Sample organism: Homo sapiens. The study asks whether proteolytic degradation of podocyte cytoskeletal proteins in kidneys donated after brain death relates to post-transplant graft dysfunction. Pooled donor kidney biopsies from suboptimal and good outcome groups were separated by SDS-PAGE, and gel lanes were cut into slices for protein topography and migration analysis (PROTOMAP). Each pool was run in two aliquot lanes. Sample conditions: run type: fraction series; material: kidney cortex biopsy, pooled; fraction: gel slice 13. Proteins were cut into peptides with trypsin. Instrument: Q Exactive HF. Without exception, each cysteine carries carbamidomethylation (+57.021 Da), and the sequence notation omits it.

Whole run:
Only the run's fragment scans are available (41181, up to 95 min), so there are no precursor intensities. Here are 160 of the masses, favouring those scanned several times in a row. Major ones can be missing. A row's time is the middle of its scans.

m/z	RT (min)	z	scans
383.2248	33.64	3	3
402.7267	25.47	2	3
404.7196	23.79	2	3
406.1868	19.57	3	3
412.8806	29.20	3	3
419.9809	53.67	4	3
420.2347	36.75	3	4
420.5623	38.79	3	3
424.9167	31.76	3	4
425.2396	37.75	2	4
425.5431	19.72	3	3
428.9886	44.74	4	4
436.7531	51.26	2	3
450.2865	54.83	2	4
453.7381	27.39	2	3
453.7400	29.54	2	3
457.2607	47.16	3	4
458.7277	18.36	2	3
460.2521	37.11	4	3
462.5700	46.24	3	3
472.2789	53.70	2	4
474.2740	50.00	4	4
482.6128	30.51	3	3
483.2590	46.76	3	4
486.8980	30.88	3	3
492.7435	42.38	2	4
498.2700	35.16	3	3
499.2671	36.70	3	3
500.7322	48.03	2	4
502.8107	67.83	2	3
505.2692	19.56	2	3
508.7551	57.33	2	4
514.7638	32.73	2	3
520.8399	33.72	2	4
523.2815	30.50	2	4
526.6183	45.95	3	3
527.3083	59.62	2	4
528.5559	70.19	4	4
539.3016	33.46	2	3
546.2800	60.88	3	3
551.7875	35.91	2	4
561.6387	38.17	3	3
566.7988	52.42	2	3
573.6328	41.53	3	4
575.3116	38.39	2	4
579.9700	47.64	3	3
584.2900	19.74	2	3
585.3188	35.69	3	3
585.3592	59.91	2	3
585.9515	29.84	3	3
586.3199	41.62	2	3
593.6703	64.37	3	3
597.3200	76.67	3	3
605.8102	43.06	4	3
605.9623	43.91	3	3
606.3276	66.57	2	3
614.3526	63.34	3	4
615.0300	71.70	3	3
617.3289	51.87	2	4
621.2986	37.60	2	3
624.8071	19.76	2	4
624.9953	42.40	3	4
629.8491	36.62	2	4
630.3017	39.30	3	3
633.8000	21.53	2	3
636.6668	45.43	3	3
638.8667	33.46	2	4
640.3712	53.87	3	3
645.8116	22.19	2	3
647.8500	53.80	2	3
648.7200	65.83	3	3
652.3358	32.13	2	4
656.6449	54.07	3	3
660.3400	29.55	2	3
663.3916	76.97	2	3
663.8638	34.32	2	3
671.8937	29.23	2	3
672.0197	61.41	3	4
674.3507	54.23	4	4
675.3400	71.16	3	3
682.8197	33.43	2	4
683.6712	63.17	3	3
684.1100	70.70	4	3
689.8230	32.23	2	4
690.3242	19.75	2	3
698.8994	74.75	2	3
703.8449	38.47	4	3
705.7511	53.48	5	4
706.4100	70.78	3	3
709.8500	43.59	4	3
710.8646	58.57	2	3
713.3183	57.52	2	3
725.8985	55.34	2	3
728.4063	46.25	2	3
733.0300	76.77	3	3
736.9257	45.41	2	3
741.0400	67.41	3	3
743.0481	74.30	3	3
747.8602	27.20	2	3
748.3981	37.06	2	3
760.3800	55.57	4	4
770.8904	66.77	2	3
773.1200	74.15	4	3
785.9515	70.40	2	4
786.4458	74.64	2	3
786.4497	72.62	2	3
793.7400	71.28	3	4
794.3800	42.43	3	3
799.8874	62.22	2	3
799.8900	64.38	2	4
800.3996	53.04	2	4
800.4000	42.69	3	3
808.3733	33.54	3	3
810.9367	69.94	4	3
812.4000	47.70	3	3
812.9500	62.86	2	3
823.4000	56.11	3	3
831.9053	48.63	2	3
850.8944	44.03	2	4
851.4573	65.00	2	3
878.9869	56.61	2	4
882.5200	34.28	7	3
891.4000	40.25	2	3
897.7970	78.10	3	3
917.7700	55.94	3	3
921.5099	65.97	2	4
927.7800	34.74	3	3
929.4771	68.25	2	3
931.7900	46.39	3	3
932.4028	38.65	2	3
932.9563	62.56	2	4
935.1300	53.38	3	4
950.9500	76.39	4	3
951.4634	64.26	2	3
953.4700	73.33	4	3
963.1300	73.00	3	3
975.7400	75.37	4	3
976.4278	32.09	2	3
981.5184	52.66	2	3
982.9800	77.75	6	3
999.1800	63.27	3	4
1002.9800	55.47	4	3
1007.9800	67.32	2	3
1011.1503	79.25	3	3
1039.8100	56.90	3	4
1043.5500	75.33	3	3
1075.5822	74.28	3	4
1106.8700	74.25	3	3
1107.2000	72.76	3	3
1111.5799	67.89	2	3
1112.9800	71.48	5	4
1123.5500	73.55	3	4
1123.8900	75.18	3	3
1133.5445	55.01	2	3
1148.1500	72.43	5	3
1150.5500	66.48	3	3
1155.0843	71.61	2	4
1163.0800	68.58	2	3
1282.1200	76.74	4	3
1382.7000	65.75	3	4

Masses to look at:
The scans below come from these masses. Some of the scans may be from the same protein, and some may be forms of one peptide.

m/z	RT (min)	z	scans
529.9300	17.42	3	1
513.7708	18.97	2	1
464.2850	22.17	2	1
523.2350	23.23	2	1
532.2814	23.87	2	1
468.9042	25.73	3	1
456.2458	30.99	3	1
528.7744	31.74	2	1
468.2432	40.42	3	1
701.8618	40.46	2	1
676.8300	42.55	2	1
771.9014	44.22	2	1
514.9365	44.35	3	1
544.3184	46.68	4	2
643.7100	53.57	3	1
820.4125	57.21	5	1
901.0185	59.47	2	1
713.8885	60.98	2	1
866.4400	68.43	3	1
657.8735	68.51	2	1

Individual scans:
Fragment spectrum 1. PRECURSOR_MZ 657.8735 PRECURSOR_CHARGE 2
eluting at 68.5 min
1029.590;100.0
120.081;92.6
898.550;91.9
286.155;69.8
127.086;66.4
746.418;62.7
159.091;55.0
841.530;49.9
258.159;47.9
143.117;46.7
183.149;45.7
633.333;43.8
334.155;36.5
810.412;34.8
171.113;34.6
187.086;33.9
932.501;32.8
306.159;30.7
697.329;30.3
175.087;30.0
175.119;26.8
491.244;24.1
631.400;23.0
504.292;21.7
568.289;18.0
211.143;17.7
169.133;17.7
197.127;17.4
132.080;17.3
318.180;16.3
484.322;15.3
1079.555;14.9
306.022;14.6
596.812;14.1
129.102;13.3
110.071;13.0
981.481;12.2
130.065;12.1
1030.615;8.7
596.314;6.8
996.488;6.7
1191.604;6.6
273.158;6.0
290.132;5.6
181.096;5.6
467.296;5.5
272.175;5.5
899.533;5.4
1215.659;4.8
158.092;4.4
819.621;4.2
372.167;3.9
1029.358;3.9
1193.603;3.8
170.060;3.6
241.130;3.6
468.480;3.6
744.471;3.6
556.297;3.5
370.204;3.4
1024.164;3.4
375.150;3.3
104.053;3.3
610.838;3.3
Best match: VWMGPIFPVIR, probability 99%
Peak labels: immonium M 104.05 | immonium F 120.08 | y_1-NH3 158.09 | immonium W 159.09 | int. PV-CO 169.13 | y_1 175.12 | int. PI-CO 183.15 | int. PV 197.13 | int. PI 211.14 | a_2 258.16 | b_2 286.16 | int. WMG 375.15 | y_4-NH3 467.30 | y_4 484.32 | y_6 744.47 | y_7 841.53 | y_8 898.55 | y_9 1029.59 | y_10 1215.66

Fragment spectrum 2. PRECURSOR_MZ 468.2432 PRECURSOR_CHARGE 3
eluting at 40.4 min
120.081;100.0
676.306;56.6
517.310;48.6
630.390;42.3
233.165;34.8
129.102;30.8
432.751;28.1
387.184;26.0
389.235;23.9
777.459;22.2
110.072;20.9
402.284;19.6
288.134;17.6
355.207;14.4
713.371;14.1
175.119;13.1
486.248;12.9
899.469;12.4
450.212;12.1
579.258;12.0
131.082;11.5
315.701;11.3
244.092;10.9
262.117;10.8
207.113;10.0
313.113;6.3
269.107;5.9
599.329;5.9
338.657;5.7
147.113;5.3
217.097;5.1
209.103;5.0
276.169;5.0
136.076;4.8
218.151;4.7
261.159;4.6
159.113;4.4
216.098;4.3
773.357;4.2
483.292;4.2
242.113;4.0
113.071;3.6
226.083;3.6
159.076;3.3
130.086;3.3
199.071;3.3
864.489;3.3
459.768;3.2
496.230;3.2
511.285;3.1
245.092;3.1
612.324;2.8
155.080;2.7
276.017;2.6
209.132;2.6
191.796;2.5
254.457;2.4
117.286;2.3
Best match: IFNESVNIMHAK, probability 99%
Peak labels: immonium H 110.07 | immonium F 120.08 | y_1-H2O 129.10 | y_1-NH3 130.09 | y_1 147.11 | y_2 218.15 | a_2 233.17 | b_2 261.16 | y_3 355.21 | y_4 486.25 | int. NIMH 496.23 | y_5 599.33 | y_6 713.37 | y_8 899.47

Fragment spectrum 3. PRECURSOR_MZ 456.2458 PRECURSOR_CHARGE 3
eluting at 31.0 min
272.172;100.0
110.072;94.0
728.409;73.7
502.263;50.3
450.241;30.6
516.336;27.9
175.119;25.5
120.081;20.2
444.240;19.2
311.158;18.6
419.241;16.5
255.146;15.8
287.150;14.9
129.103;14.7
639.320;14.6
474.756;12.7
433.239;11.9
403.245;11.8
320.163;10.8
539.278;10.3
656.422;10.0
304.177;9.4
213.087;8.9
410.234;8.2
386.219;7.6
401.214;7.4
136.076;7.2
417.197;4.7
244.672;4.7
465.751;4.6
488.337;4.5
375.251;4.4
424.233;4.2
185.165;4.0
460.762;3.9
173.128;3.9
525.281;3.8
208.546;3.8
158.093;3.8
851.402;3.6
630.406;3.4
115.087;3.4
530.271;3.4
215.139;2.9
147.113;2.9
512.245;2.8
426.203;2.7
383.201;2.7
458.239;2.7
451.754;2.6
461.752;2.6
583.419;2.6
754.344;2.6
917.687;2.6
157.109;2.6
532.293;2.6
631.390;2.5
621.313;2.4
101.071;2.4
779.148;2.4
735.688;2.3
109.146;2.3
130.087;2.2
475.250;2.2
Best match: FRVLPDHTEPR, probability 99%
Peak labels: immonium H 110.07 | immonium F 120.08 | y_1-H2O 157.11 | y_1-NH3 158.09 | y_1 175.12 | int. PD 213.09 | y_2-NH3 255.15 | y_2 272.17 | b_2-NH3 287.15 | b_2 304.18 | y_5-H2O++ 311.16 | y_5++ 320.16 | a_3 375.25 | y_3-H2O 383.20 | b_3-NH3 386.22 | y_3 401.21 | b_3 403.25 | y_7-H2O++ 417.20 | b_7-H2O++ 424.23 | y_7++ 426.20 | b_7++ 433.24 | precursor-H2O+++ 450.24 | b_8-H2O++ 474.76 | b_8-NH3++ 475.25 | a_4 488.34 | y_4 502.26 | b_4 516.34 | b_9-H2O++ 539.28 | y_5-H2O 621.31 | y_5 639.32 | b_6 728.41 | y_6 754.34 | y_7 851.40

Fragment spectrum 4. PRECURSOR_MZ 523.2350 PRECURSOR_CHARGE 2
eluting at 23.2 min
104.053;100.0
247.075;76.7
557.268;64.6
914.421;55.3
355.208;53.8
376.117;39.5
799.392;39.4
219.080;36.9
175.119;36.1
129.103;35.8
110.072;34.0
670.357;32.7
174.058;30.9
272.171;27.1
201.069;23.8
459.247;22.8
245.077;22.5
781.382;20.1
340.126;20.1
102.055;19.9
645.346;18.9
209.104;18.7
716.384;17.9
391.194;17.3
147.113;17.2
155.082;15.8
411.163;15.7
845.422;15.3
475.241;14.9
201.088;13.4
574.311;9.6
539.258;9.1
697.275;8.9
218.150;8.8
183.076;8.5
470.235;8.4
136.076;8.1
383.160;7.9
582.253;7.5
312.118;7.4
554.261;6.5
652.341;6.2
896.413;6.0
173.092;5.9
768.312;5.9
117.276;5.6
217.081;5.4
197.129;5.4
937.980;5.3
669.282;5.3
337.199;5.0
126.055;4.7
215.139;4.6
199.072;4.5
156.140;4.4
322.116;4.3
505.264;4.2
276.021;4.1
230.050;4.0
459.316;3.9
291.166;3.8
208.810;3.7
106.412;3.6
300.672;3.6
Best match: MDEISDHAK, probability 99%
Peak labels: immonium E 102.06 | immonium M 104.05 | immonium H 110.07 | y_1-H2O 129.10 | y_1 147.11 | int. HA 209.10 | int. DE-CO 217.08 | y_2 218.15 | a_2 219.08 | int. DE 245.08 | b_2 247.08 | int. SDH-H2O 322.12 | y_3-H2O 337.20 | int. SDH 340.13 | y_3 355.21 | b_3 376.12 | y_7-H2O++ 391.19 | int. SDHA 411.16 | y_4 470.24 | y_5-H2O 539.26 | y_5 557.27 | y_6-H2O 652.34 | y_6 670.36 | y_7-H2O 781.38 | y_7 799.39 | y_8-H2O 896.41 | y_8 914.42

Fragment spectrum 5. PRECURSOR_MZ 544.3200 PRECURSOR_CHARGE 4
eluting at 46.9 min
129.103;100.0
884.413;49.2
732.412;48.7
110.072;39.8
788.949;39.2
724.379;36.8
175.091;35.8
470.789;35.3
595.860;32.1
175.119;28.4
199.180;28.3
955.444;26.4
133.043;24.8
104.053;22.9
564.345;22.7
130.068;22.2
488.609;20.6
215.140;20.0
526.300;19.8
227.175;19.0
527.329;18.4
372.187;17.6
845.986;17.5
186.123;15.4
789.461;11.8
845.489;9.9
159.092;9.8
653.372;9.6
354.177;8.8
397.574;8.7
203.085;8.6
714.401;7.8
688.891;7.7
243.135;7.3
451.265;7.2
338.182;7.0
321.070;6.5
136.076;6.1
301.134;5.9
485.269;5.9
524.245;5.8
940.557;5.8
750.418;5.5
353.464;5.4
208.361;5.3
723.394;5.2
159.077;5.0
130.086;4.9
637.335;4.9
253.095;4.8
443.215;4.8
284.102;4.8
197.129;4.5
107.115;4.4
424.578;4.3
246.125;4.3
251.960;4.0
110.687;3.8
Best match: GGKEILLSADHIIIATGGRPR, probability 90%
Peak labels: immonium H 110.07 | y_1 175.12 | b_5++ 243.14 | b_4-H2O 354.18 | b_4 372.19 | y_11+++ 397.57 | y_9++ 470.79 | b_5 485.27 | y_14+++ 488.61 | y_15+++ 526.30 | y_10++ 527.33 | y_11++ 595.86 | y_12++ 653.37 | y_13++ 688.89 | y_7 714.40 | y_14-H2O++ 723.39 | y_14++ 732.41 | y_15++ 788.95 | b_17++ 845.49 | b_17++ iso1 845.99 | y_9 940.56

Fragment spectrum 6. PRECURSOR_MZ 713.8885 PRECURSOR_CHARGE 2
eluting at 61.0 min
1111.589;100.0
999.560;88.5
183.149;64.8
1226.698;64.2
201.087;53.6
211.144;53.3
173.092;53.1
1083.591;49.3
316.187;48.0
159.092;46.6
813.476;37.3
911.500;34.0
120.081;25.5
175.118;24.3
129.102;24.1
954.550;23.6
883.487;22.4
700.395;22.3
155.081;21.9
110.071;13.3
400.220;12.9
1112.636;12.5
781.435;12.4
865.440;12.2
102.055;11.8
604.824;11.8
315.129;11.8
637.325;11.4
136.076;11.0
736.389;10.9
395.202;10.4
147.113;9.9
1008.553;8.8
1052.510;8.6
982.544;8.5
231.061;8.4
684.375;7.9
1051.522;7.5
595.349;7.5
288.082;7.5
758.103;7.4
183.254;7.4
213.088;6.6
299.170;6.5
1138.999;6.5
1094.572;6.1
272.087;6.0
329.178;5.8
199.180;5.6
Best match: AEGGLWLRVEPLS, probability 99%
Peak labels: immonium E 102.06 | immonium W 159.09 | a_2 173.09 | int. PL-CO 183.15 | b_2 201.09 | int. PL 211.14 | b_4 315.13 | y_3 316.19 | b_11++ 604.82 | y_6 700.40 | y_7 813.48 | b_8 883.49 | a_9 954.55 | b_9 982.54 | y_8 999.56 | a_10 1083.59 | b_10-NH3 1094.57 | b_10 1111.59 | y_9 1112.64 | y_11 1226.70

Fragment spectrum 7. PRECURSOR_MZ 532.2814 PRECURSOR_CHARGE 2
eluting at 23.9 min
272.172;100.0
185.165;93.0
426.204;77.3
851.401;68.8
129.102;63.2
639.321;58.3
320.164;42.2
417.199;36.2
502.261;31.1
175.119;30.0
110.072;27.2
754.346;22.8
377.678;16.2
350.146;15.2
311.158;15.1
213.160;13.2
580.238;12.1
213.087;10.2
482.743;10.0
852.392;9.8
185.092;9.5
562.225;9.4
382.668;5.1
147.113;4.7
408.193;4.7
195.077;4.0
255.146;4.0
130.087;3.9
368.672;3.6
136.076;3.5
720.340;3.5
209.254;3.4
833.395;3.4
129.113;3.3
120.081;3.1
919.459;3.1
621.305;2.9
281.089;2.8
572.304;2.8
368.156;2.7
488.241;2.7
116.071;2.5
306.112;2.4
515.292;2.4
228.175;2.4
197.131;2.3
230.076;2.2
Relative to scan 3, this peptide measures about 303.17 Da lighter. Recurring here: that scan's y_1, y_2, y_4, y_5, y_5++, y_6, y_7 and y_7++.
Best match: VLPDHTEPR, probability 99%
Peak labels: immonium H 110.07 | immonium R 129.11 | y_1 175.12 | int. PD-CO 185.09 | a_2 185.17 | int. PD 213.09 | b_2 213.16 | y_2-NH3 255.15 | y_2 272.17 | y_5-H2O++ 311.16 | y_5++ 320.16 | int. PDH 350.15 | int. HTE 368.16 | y_6-H2O++ 368.67 | y_6++ 377.68 | y_7-H2O++ 417.20 | y_7++ 426.20 | y_8++ 482.74 | y_4 502.26 | int. PDHTE 580.24 | y_5-H2O 621.31 | y_5 639.32 | y_6 754.35 | y_7-H2O 833.40 | y_7 851.40

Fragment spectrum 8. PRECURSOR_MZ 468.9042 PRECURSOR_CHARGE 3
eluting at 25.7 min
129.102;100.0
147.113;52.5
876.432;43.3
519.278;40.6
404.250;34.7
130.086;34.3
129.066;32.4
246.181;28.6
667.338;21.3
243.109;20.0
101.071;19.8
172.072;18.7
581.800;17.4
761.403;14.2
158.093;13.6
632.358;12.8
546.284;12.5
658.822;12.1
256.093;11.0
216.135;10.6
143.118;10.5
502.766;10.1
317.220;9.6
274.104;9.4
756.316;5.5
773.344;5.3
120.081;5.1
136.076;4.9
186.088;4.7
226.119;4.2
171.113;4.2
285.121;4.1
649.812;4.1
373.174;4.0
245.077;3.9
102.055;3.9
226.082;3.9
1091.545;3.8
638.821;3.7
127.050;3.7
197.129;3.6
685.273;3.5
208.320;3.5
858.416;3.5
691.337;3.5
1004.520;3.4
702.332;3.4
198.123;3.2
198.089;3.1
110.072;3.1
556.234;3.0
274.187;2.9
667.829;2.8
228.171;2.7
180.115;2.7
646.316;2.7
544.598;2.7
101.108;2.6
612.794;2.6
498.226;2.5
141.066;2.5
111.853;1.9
Best match: AGNASKDEIDSAVK, probability 99%
Peak labels: a_2 101.07 | immonium K 101.11 | immonium E 102.06 | b_2 129.07 | y_1-H2O 129.10 | y_1-NH3 130.09 | int. AV-CO 143.12 | y_1 147.11 | int. NA-CO 158.09 | int. AV 171.11 | int. GN 172.07 | int. NA 186.09 | int. SK-H2O 198.12 | int. SK 216.14 | b_3-NH3 226.08 | y_2-H2O 228.17 | b_3 243.11 | int. DE 245.08 | y_2 246.18 | int. DSA-H2O 256.09 | int. DSA 274.10 | y_3 317.22 | int. KDE 373.17 | y_4 404.25 | y_9++ 502.77 | y_5 519.28 | y_10++ 546.28 | y_11++ 581.80 | y_6 632.36 | y_12++ 638.82 | y_13-NH3++ 658.82 | y_13++ 667.34 | b_8-NH3 756.32 | y_7 761.40 | b_8 773.34 | y_8-H2O 858.42 | y_8 876.43 | y_9 1004.52

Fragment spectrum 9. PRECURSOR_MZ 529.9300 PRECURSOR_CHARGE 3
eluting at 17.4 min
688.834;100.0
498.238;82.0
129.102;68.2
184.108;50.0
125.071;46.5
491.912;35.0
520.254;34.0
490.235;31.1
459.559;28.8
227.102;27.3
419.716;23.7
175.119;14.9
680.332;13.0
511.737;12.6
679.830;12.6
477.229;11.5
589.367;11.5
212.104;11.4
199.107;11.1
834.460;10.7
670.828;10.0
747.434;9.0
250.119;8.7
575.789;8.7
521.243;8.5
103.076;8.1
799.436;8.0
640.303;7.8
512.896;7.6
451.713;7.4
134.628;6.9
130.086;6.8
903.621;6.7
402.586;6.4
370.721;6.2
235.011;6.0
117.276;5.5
Best match: NPPENSDSGTGKKEK, probability 85%
Peak labels: y_1-H2O 129.10 | y_1-NH3 130.09 | a_2 184.11 | b_2 212.10 | y_13+++ 459.56 | y_14+++ 491.91 | y_11++ 575.79 | y_5 589.37 | y_12++ 640.30 | y_13-H2O++ 679.83 | y_13-NH3++ 680.33 | y_13++ 688.83 | y_7 747.43 | y_8 834.46

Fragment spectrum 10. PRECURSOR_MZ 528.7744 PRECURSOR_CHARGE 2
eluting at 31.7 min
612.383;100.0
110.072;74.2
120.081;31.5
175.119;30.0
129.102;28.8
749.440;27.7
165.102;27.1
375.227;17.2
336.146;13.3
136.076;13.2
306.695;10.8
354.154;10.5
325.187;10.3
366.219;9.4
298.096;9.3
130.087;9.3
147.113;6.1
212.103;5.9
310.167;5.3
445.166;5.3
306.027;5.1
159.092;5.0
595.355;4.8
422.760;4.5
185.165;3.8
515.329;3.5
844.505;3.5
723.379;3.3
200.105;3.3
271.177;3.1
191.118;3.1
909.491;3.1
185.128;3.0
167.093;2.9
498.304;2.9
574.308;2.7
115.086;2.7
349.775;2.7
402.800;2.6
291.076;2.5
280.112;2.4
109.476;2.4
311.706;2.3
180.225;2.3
Best match: FCHPNIIR, probability 95%
Peak labels: immonium H 110.07 | immonium F 120.08 | y_1 175.12 | int. PN 212.10 | y_2-NH3 271.18 | a_2 280.11 | int. CH 298.10 | y_5++ 306.70 | int. PNI 325.19 | y_6++ 375.23 | b_3 445.17 | y_4-NH3 498.30 | y_4 515.33 | y_5-NH3 595.36 | y_5 612.38 | y_6 749.44

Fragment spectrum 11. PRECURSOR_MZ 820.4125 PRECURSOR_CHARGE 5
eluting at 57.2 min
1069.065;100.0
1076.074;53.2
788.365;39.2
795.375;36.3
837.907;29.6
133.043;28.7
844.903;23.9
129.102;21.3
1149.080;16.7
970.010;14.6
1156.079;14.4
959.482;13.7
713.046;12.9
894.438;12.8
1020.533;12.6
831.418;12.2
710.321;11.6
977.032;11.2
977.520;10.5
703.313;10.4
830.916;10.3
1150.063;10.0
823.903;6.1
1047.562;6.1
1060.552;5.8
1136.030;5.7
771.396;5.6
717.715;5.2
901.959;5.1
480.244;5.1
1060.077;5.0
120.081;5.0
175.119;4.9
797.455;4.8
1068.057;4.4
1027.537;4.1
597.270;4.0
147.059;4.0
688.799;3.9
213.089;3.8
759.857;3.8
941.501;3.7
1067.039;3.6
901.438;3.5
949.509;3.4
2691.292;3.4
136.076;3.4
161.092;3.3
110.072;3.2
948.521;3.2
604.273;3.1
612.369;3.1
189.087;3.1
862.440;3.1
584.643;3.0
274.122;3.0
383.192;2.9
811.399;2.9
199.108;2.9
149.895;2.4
Best match: no confident match

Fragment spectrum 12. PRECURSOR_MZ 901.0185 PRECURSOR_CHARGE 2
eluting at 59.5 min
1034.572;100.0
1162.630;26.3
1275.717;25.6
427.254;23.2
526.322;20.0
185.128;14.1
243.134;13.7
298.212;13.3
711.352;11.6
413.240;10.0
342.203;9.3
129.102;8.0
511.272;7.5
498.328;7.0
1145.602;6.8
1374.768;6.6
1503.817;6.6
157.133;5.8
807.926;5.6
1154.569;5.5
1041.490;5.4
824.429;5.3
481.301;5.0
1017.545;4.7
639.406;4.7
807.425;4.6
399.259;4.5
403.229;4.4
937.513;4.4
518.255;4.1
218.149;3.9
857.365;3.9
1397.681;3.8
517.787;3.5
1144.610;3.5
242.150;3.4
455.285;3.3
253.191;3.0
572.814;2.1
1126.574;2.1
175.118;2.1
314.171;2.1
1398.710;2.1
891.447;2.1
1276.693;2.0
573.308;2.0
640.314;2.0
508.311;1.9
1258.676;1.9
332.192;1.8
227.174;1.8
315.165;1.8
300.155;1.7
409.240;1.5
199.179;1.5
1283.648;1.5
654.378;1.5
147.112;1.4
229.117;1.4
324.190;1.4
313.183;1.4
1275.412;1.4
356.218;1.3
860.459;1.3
Best match: ALIEVLQPLIAEHQAR, probability 99%
Peak labels: a_2 157.13 | y_1 175.12 | b_2 185.13 | int. LI-CO 199.18 | int. LI 227.17 | int. EV 229.12 | int. LQ 242.15 | int. IE 243.13 | b_3 298.21 | int. IAE 314.17 | int. IEV-H2O 324.19 | int. IEV 342.20 | int. LIE 356.22 | a_4 399.26 | b_4-H2O 409.24 | b_4 427.25 | int. LIEV 455.29 | a_5 498.33 | b_5-H2O 508.31 | y_4 511.27 | y_9++ 517.79 | b_5 526.32 | y_10-H2O++ 572.81 | y_10-NH3++ 573.31 | b_6 639.41 | y_5 640.31 | y_6 711.35 | y_7 824.43 | y_8 937.51 | y_9-NH3 1017.55 | y_9 1034.57 | y_10-H2O 1144.61 | y_10-NH3 1145.60 | y_10 1162.63 | y_11-NH3 1258.68 | y_11 1275.72 | y_13 1503.82

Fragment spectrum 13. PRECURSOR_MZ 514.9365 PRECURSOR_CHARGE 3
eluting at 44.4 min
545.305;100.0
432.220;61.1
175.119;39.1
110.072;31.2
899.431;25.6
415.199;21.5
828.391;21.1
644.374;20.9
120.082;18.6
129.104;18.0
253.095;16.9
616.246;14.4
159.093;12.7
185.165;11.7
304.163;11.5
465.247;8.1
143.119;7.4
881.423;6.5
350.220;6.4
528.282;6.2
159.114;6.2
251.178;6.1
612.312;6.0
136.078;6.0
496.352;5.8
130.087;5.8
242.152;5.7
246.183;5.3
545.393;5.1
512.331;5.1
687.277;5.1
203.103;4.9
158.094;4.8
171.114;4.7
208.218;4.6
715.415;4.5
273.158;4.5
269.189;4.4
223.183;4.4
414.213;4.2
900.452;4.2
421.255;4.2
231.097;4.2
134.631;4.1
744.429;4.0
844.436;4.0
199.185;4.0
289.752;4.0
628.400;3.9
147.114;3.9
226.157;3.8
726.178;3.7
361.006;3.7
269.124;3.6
Best match: LVHDFTDAVIQER, probability 99%
Peak labels: immonium H 110.07 | immonium F 120.08 | int. AV-CO 143.12 | y_1-NH3 158.09 | int. AV 171.11 | y_1 175.12 | a_2 185.17 | int. IQ 242.15 | int. HD 253.10 | y_4++ 273.16 | y_2 304.16 | b_3 350.22 | y_3-H2O 414.21 | y_3-NH3 415.20 | y_3 432.22 | b_4 465.25 | y_4-NH3 528.28 | y_4 545.31 | b_5 612.31 | y_5 644.37 | y_6 715.42 | b_7 828.39 | b_8-H2O 881.42 | b_8 899.43

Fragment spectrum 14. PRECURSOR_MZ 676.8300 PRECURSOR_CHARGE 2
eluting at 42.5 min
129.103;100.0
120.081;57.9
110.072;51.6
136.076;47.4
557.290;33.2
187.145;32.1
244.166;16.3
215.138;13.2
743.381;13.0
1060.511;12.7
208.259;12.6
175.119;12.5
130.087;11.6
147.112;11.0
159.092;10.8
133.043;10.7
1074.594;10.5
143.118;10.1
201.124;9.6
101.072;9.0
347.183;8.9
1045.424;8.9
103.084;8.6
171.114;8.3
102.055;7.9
Best match: unknown

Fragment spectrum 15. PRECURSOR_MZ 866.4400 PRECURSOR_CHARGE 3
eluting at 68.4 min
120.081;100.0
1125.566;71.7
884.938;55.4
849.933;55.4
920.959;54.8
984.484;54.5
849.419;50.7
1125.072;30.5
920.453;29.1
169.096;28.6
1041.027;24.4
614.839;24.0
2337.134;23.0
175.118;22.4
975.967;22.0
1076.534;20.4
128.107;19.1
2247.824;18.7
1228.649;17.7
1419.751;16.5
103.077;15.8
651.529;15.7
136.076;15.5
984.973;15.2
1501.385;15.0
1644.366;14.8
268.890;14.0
Best match: ISFPAIQAAPSFSNSFPQIFRDR with an M+1 precursor, probability 90%
Peak labels: immonium F 120.08 | int. PA 169.10 | y_1 175.12 | y_14++ 849.42 | y_15++ 884.94 | y_16++ 920.45 | y_16++ iso1 920.96 | y_17-NH3++ 975.97 | y_17++ 984.48 | y_18++ 1041.03 | y_20++ 1125.07 | y_20++ iso1 1125.57

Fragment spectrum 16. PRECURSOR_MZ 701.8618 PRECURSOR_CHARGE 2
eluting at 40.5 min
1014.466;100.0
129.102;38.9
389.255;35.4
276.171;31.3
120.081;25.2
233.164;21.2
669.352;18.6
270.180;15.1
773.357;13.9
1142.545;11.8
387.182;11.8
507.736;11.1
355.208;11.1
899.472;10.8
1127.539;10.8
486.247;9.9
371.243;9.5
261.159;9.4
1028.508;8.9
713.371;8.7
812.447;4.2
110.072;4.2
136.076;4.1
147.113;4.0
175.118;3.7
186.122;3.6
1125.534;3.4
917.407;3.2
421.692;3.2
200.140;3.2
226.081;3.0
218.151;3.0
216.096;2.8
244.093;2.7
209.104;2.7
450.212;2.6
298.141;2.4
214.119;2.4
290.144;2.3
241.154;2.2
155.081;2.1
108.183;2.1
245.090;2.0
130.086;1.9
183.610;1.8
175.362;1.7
Same neutral mass as scan 2, at another charge and at about the same time. Shared peaks include scan 2's b_2, y_1, y_2, y_3, y_4, y_6 and y_8.
Best match: IFNESVNIMHAK, probability 99%
Peak labels: immonium H 110.07 | immonium F 120.08 | y_1-H2O 129.10 | y_1-NH3 130.09 | y_1 147.11 | y_2-H2O 200.14 | y_2 218.15 | a_2 233.16 | b_2 261.16 | y_3 355.21 | y_4 486.25 | y_6 713.37 | y_7 812.45 | y_8 899.47 | y_9 1028.51 | y_10-NH3 1125.53 | y_10 1142.55

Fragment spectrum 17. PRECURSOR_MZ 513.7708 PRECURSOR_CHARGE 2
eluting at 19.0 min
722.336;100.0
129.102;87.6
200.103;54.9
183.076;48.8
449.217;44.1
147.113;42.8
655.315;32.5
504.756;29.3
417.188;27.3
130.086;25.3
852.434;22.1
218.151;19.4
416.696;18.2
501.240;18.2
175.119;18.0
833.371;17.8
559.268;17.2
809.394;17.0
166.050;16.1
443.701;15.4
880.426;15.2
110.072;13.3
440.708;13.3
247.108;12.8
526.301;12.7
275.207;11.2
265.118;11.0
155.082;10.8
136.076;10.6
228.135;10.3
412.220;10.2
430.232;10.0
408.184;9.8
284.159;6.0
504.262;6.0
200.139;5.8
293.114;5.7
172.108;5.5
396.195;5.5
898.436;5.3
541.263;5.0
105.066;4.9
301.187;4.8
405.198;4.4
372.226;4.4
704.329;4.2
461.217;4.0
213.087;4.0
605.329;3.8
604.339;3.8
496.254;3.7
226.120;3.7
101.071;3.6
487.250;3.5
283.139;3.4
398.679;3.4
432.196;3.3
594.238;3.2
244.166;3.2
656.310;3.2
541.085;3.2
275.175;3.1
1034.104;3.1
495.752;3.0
Best match: SQREPGPGAK, probability 99%
Peak labels: immonium Q 101.07 | y_1-H2O 129.10 | y_1-NH3 130.09 | y_1 147.11 | y_2-H2O 200.14 | y_2 218.15 | int. PGA 226.12 | y_3 275.18 | int. GPGA 283.14 | y_4 372.23 | b_8-H2O++ 396.20 | b_8++ 405.20 | y_5-NH3 412.22 | b_9-NH3++ 432.20 | b_9++ 440.71 | b_4 501.24 | precursor-H2O++ 504.76 | y_6 526.30 | b_6 655.32 | b_8 809.39 | a_9 852.43 | b_9 880.43

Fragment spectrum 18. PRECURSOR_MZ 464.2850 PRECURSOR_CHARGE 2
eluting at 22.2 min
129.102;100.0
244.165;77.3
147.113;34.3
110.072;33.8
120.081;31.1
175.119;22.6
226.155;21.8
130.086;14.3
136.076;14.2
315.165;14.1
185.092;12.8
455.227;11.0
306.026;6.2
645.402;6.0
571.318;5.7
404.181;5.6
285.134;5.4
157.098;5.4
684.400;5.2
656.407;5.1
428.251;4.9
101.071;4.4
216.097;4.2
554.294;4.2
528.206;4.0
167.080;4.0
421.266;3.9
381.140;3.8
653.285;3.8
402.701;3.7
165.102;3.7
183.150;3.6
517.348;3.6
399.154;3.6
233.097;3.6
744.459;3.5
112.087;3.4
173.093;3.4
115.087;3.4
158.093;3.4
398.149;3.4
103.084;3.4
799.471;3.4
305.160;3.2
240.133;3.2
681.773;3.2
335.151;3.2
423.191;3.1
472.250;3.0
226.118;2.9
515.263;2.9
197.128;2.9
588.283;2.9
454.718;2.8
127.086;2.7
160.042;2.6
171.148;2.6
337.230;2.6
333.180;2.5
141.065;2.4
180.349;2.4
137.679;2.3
Best match: KQSQVIPK, probability 99%
Peak labels: immonium Q 101.07 | y_1-H2O 129.10 | y_1-NH3 130.09 | y_1 147.11 | y_2-H2O 226.16 | b_2-NH3 240.13 | y_2 244.17 | int. SQV 315.17 | int. SQVI 428.25 | b_4-NH3 455.23 | b_4 472.25 | b_5-NH3 554.29 | b_5 571.32 | a_6 656.41 | b_6 684.40 | y_7 799.47

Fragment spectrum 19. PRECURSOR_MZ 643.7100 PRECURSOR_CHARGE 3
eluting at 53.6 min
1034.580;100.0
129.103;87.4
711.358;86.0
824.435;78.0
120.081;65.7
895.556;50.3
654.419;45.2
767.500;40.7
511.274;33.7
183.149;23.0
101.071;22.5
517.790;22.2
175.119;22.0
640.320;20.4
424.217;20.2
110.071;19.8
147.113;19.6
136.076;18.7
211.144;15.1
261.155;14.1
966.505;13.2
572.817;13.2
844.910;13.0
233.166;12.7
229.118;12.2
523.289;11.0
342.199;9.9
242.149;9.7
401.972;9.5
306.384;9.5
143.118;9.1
Relative to scan 12, this peptide measures about 128.09 Da heavier. Recurring here: that scan's y_1, y_4, y_5, y_6, y_7, y_9 and y_9++. Shifted by that mass: that scan's b_5 to 654.42 (b_6 here), b_6 to 767.50 (b_7 here).
Best match: KALIEVLQPLIAEHQAR, probability 90%
Peak labels: immonium Q 101.07 | immonium H 110.07 | y_1 175.12 | int. PL-CO 183.15 | int. PL 211.14 | int. EV 229.12 | int. LQ 242.15 | y_4 511.27 | y_9++ 517.79 | y_10-H2O++ 572.82 | y_5 640.32 | b_6 654.42 | y_6 711.36 | b_7 767.50 | y_7 824.44 | b_8 895.56 | y_9 1034.58

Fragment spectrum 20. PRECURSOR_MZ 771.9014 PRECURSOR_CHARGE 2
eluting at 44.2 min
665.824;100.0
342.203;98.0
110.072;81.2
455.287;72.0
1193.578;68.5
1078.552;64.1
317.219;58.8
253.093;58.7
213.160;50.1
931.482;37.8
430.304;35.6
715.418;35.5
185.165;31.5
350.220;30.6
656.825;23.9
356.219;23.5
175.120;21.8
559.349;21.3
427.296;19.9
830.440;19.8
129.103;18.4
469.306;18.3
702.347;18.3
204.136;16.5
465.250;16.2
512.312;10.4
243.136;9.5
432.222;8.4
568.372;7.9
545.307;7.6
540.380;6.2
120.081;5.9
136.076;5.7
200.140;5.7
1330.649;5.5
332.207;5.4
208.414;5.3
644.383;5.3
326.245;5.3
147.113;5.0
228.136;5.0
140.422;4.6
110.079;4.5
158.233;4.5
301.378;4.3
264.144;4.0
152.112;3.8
The same neutral mass as scan 13, at another charge and at about the same time. Recurring here: that scan's b_3, b_4, y_1, y_3, y_4, y_5 and y_6.
Best match: LVHDFTDAVIQER, probability 99%
Peak labels: immonium H 110.07 | immonium F 120.08 | y_1 175.12 | a_2 185.17 | b_2 213.16 | int. HD 253.09 | b_3-H2O 332.21 | b_3 350.22 | y_3 432.22 | b_4 465.25 | y_4 545.31 | y_5 644.38 | y_11-H2O++ 656.83 | y_11++ 665.82 | y_6 715.42 | y_7 830.44 | y_8 931.48 | y_9 1078.55 | y_10 1193.58 | y_11 1330.65

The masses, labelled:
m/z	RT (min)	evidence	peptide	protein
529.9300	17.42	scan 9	NPPENSDSGTGKKEK	EIF5
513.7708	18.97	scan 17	SQREPGPGAK	TRIP6
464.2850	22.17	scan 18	KQSQVIPK	GATB
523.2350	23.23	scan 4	MDEISDHAK	EIF5
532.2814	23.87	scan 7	VLPDHTEPR	CYP4F2 (or a close relative)
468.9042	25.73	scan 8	AGNASKDEIDSAVK	WARS1
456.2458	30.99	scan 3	FRVLPDHTEPR	CYP4F2 (or a close relative)
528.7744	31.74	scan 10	FCHPNIIR	a variant or close relative of CYP4F2
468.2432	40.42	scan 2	IFNESVNIMHAK	CYP4F2 (or a close relative)
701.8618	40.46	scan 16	IFNESVNIMHAK	CYP4F2 (or a close relative)
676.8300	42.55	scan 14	not assigned	-
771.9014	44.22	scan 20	LVHDFTDAVIQER	CYP4F2 (or a close relative)
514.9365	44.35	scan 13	LVHDFTDAVIQER	CYP4F2 (or a close relative)
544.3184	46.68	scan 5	GGKEILLSADHIIIATGGRPR	TXNRD2
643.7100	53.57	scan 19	KALIEVLQPLIAEHQAR	WARS1
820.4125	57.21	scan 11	not assigned	-
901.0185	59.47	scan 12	ALIEVLQPLIAEHQAR	WARS1
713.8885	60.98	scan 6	AEGGLWLRVEPLS	CYP4F2 (or a close relative)
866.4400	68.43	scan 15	ISFPAIQAAPSFSNSFPQIFRDR with an M+1 precursor	WARS1
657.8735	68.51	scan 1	VWMGPIFPVIR	a variant or close relative of CYP4F2

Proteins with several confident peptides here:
- Scans 1, 2, 3, 6, 7, 10, 13, 16 and 20: 7 peptides of Cytochrome P450 4F2 (CYP4F2, P78329) or of its close relatives.
- Scans 4 and 9: 2 peptides of Eukaryotic translation initiation factor 5 (EIF5, P55010). These scans cover residues 144-158 and 216-224 of its 431 residues.
- Scans 8, 12, 15 and 19: 4 peptides of Tryptophan--tRNA ligase, cytoplasmic (WARS1, P23381). These scans cover residues 28-41, 278-300 and 432-448 of its 471 residues.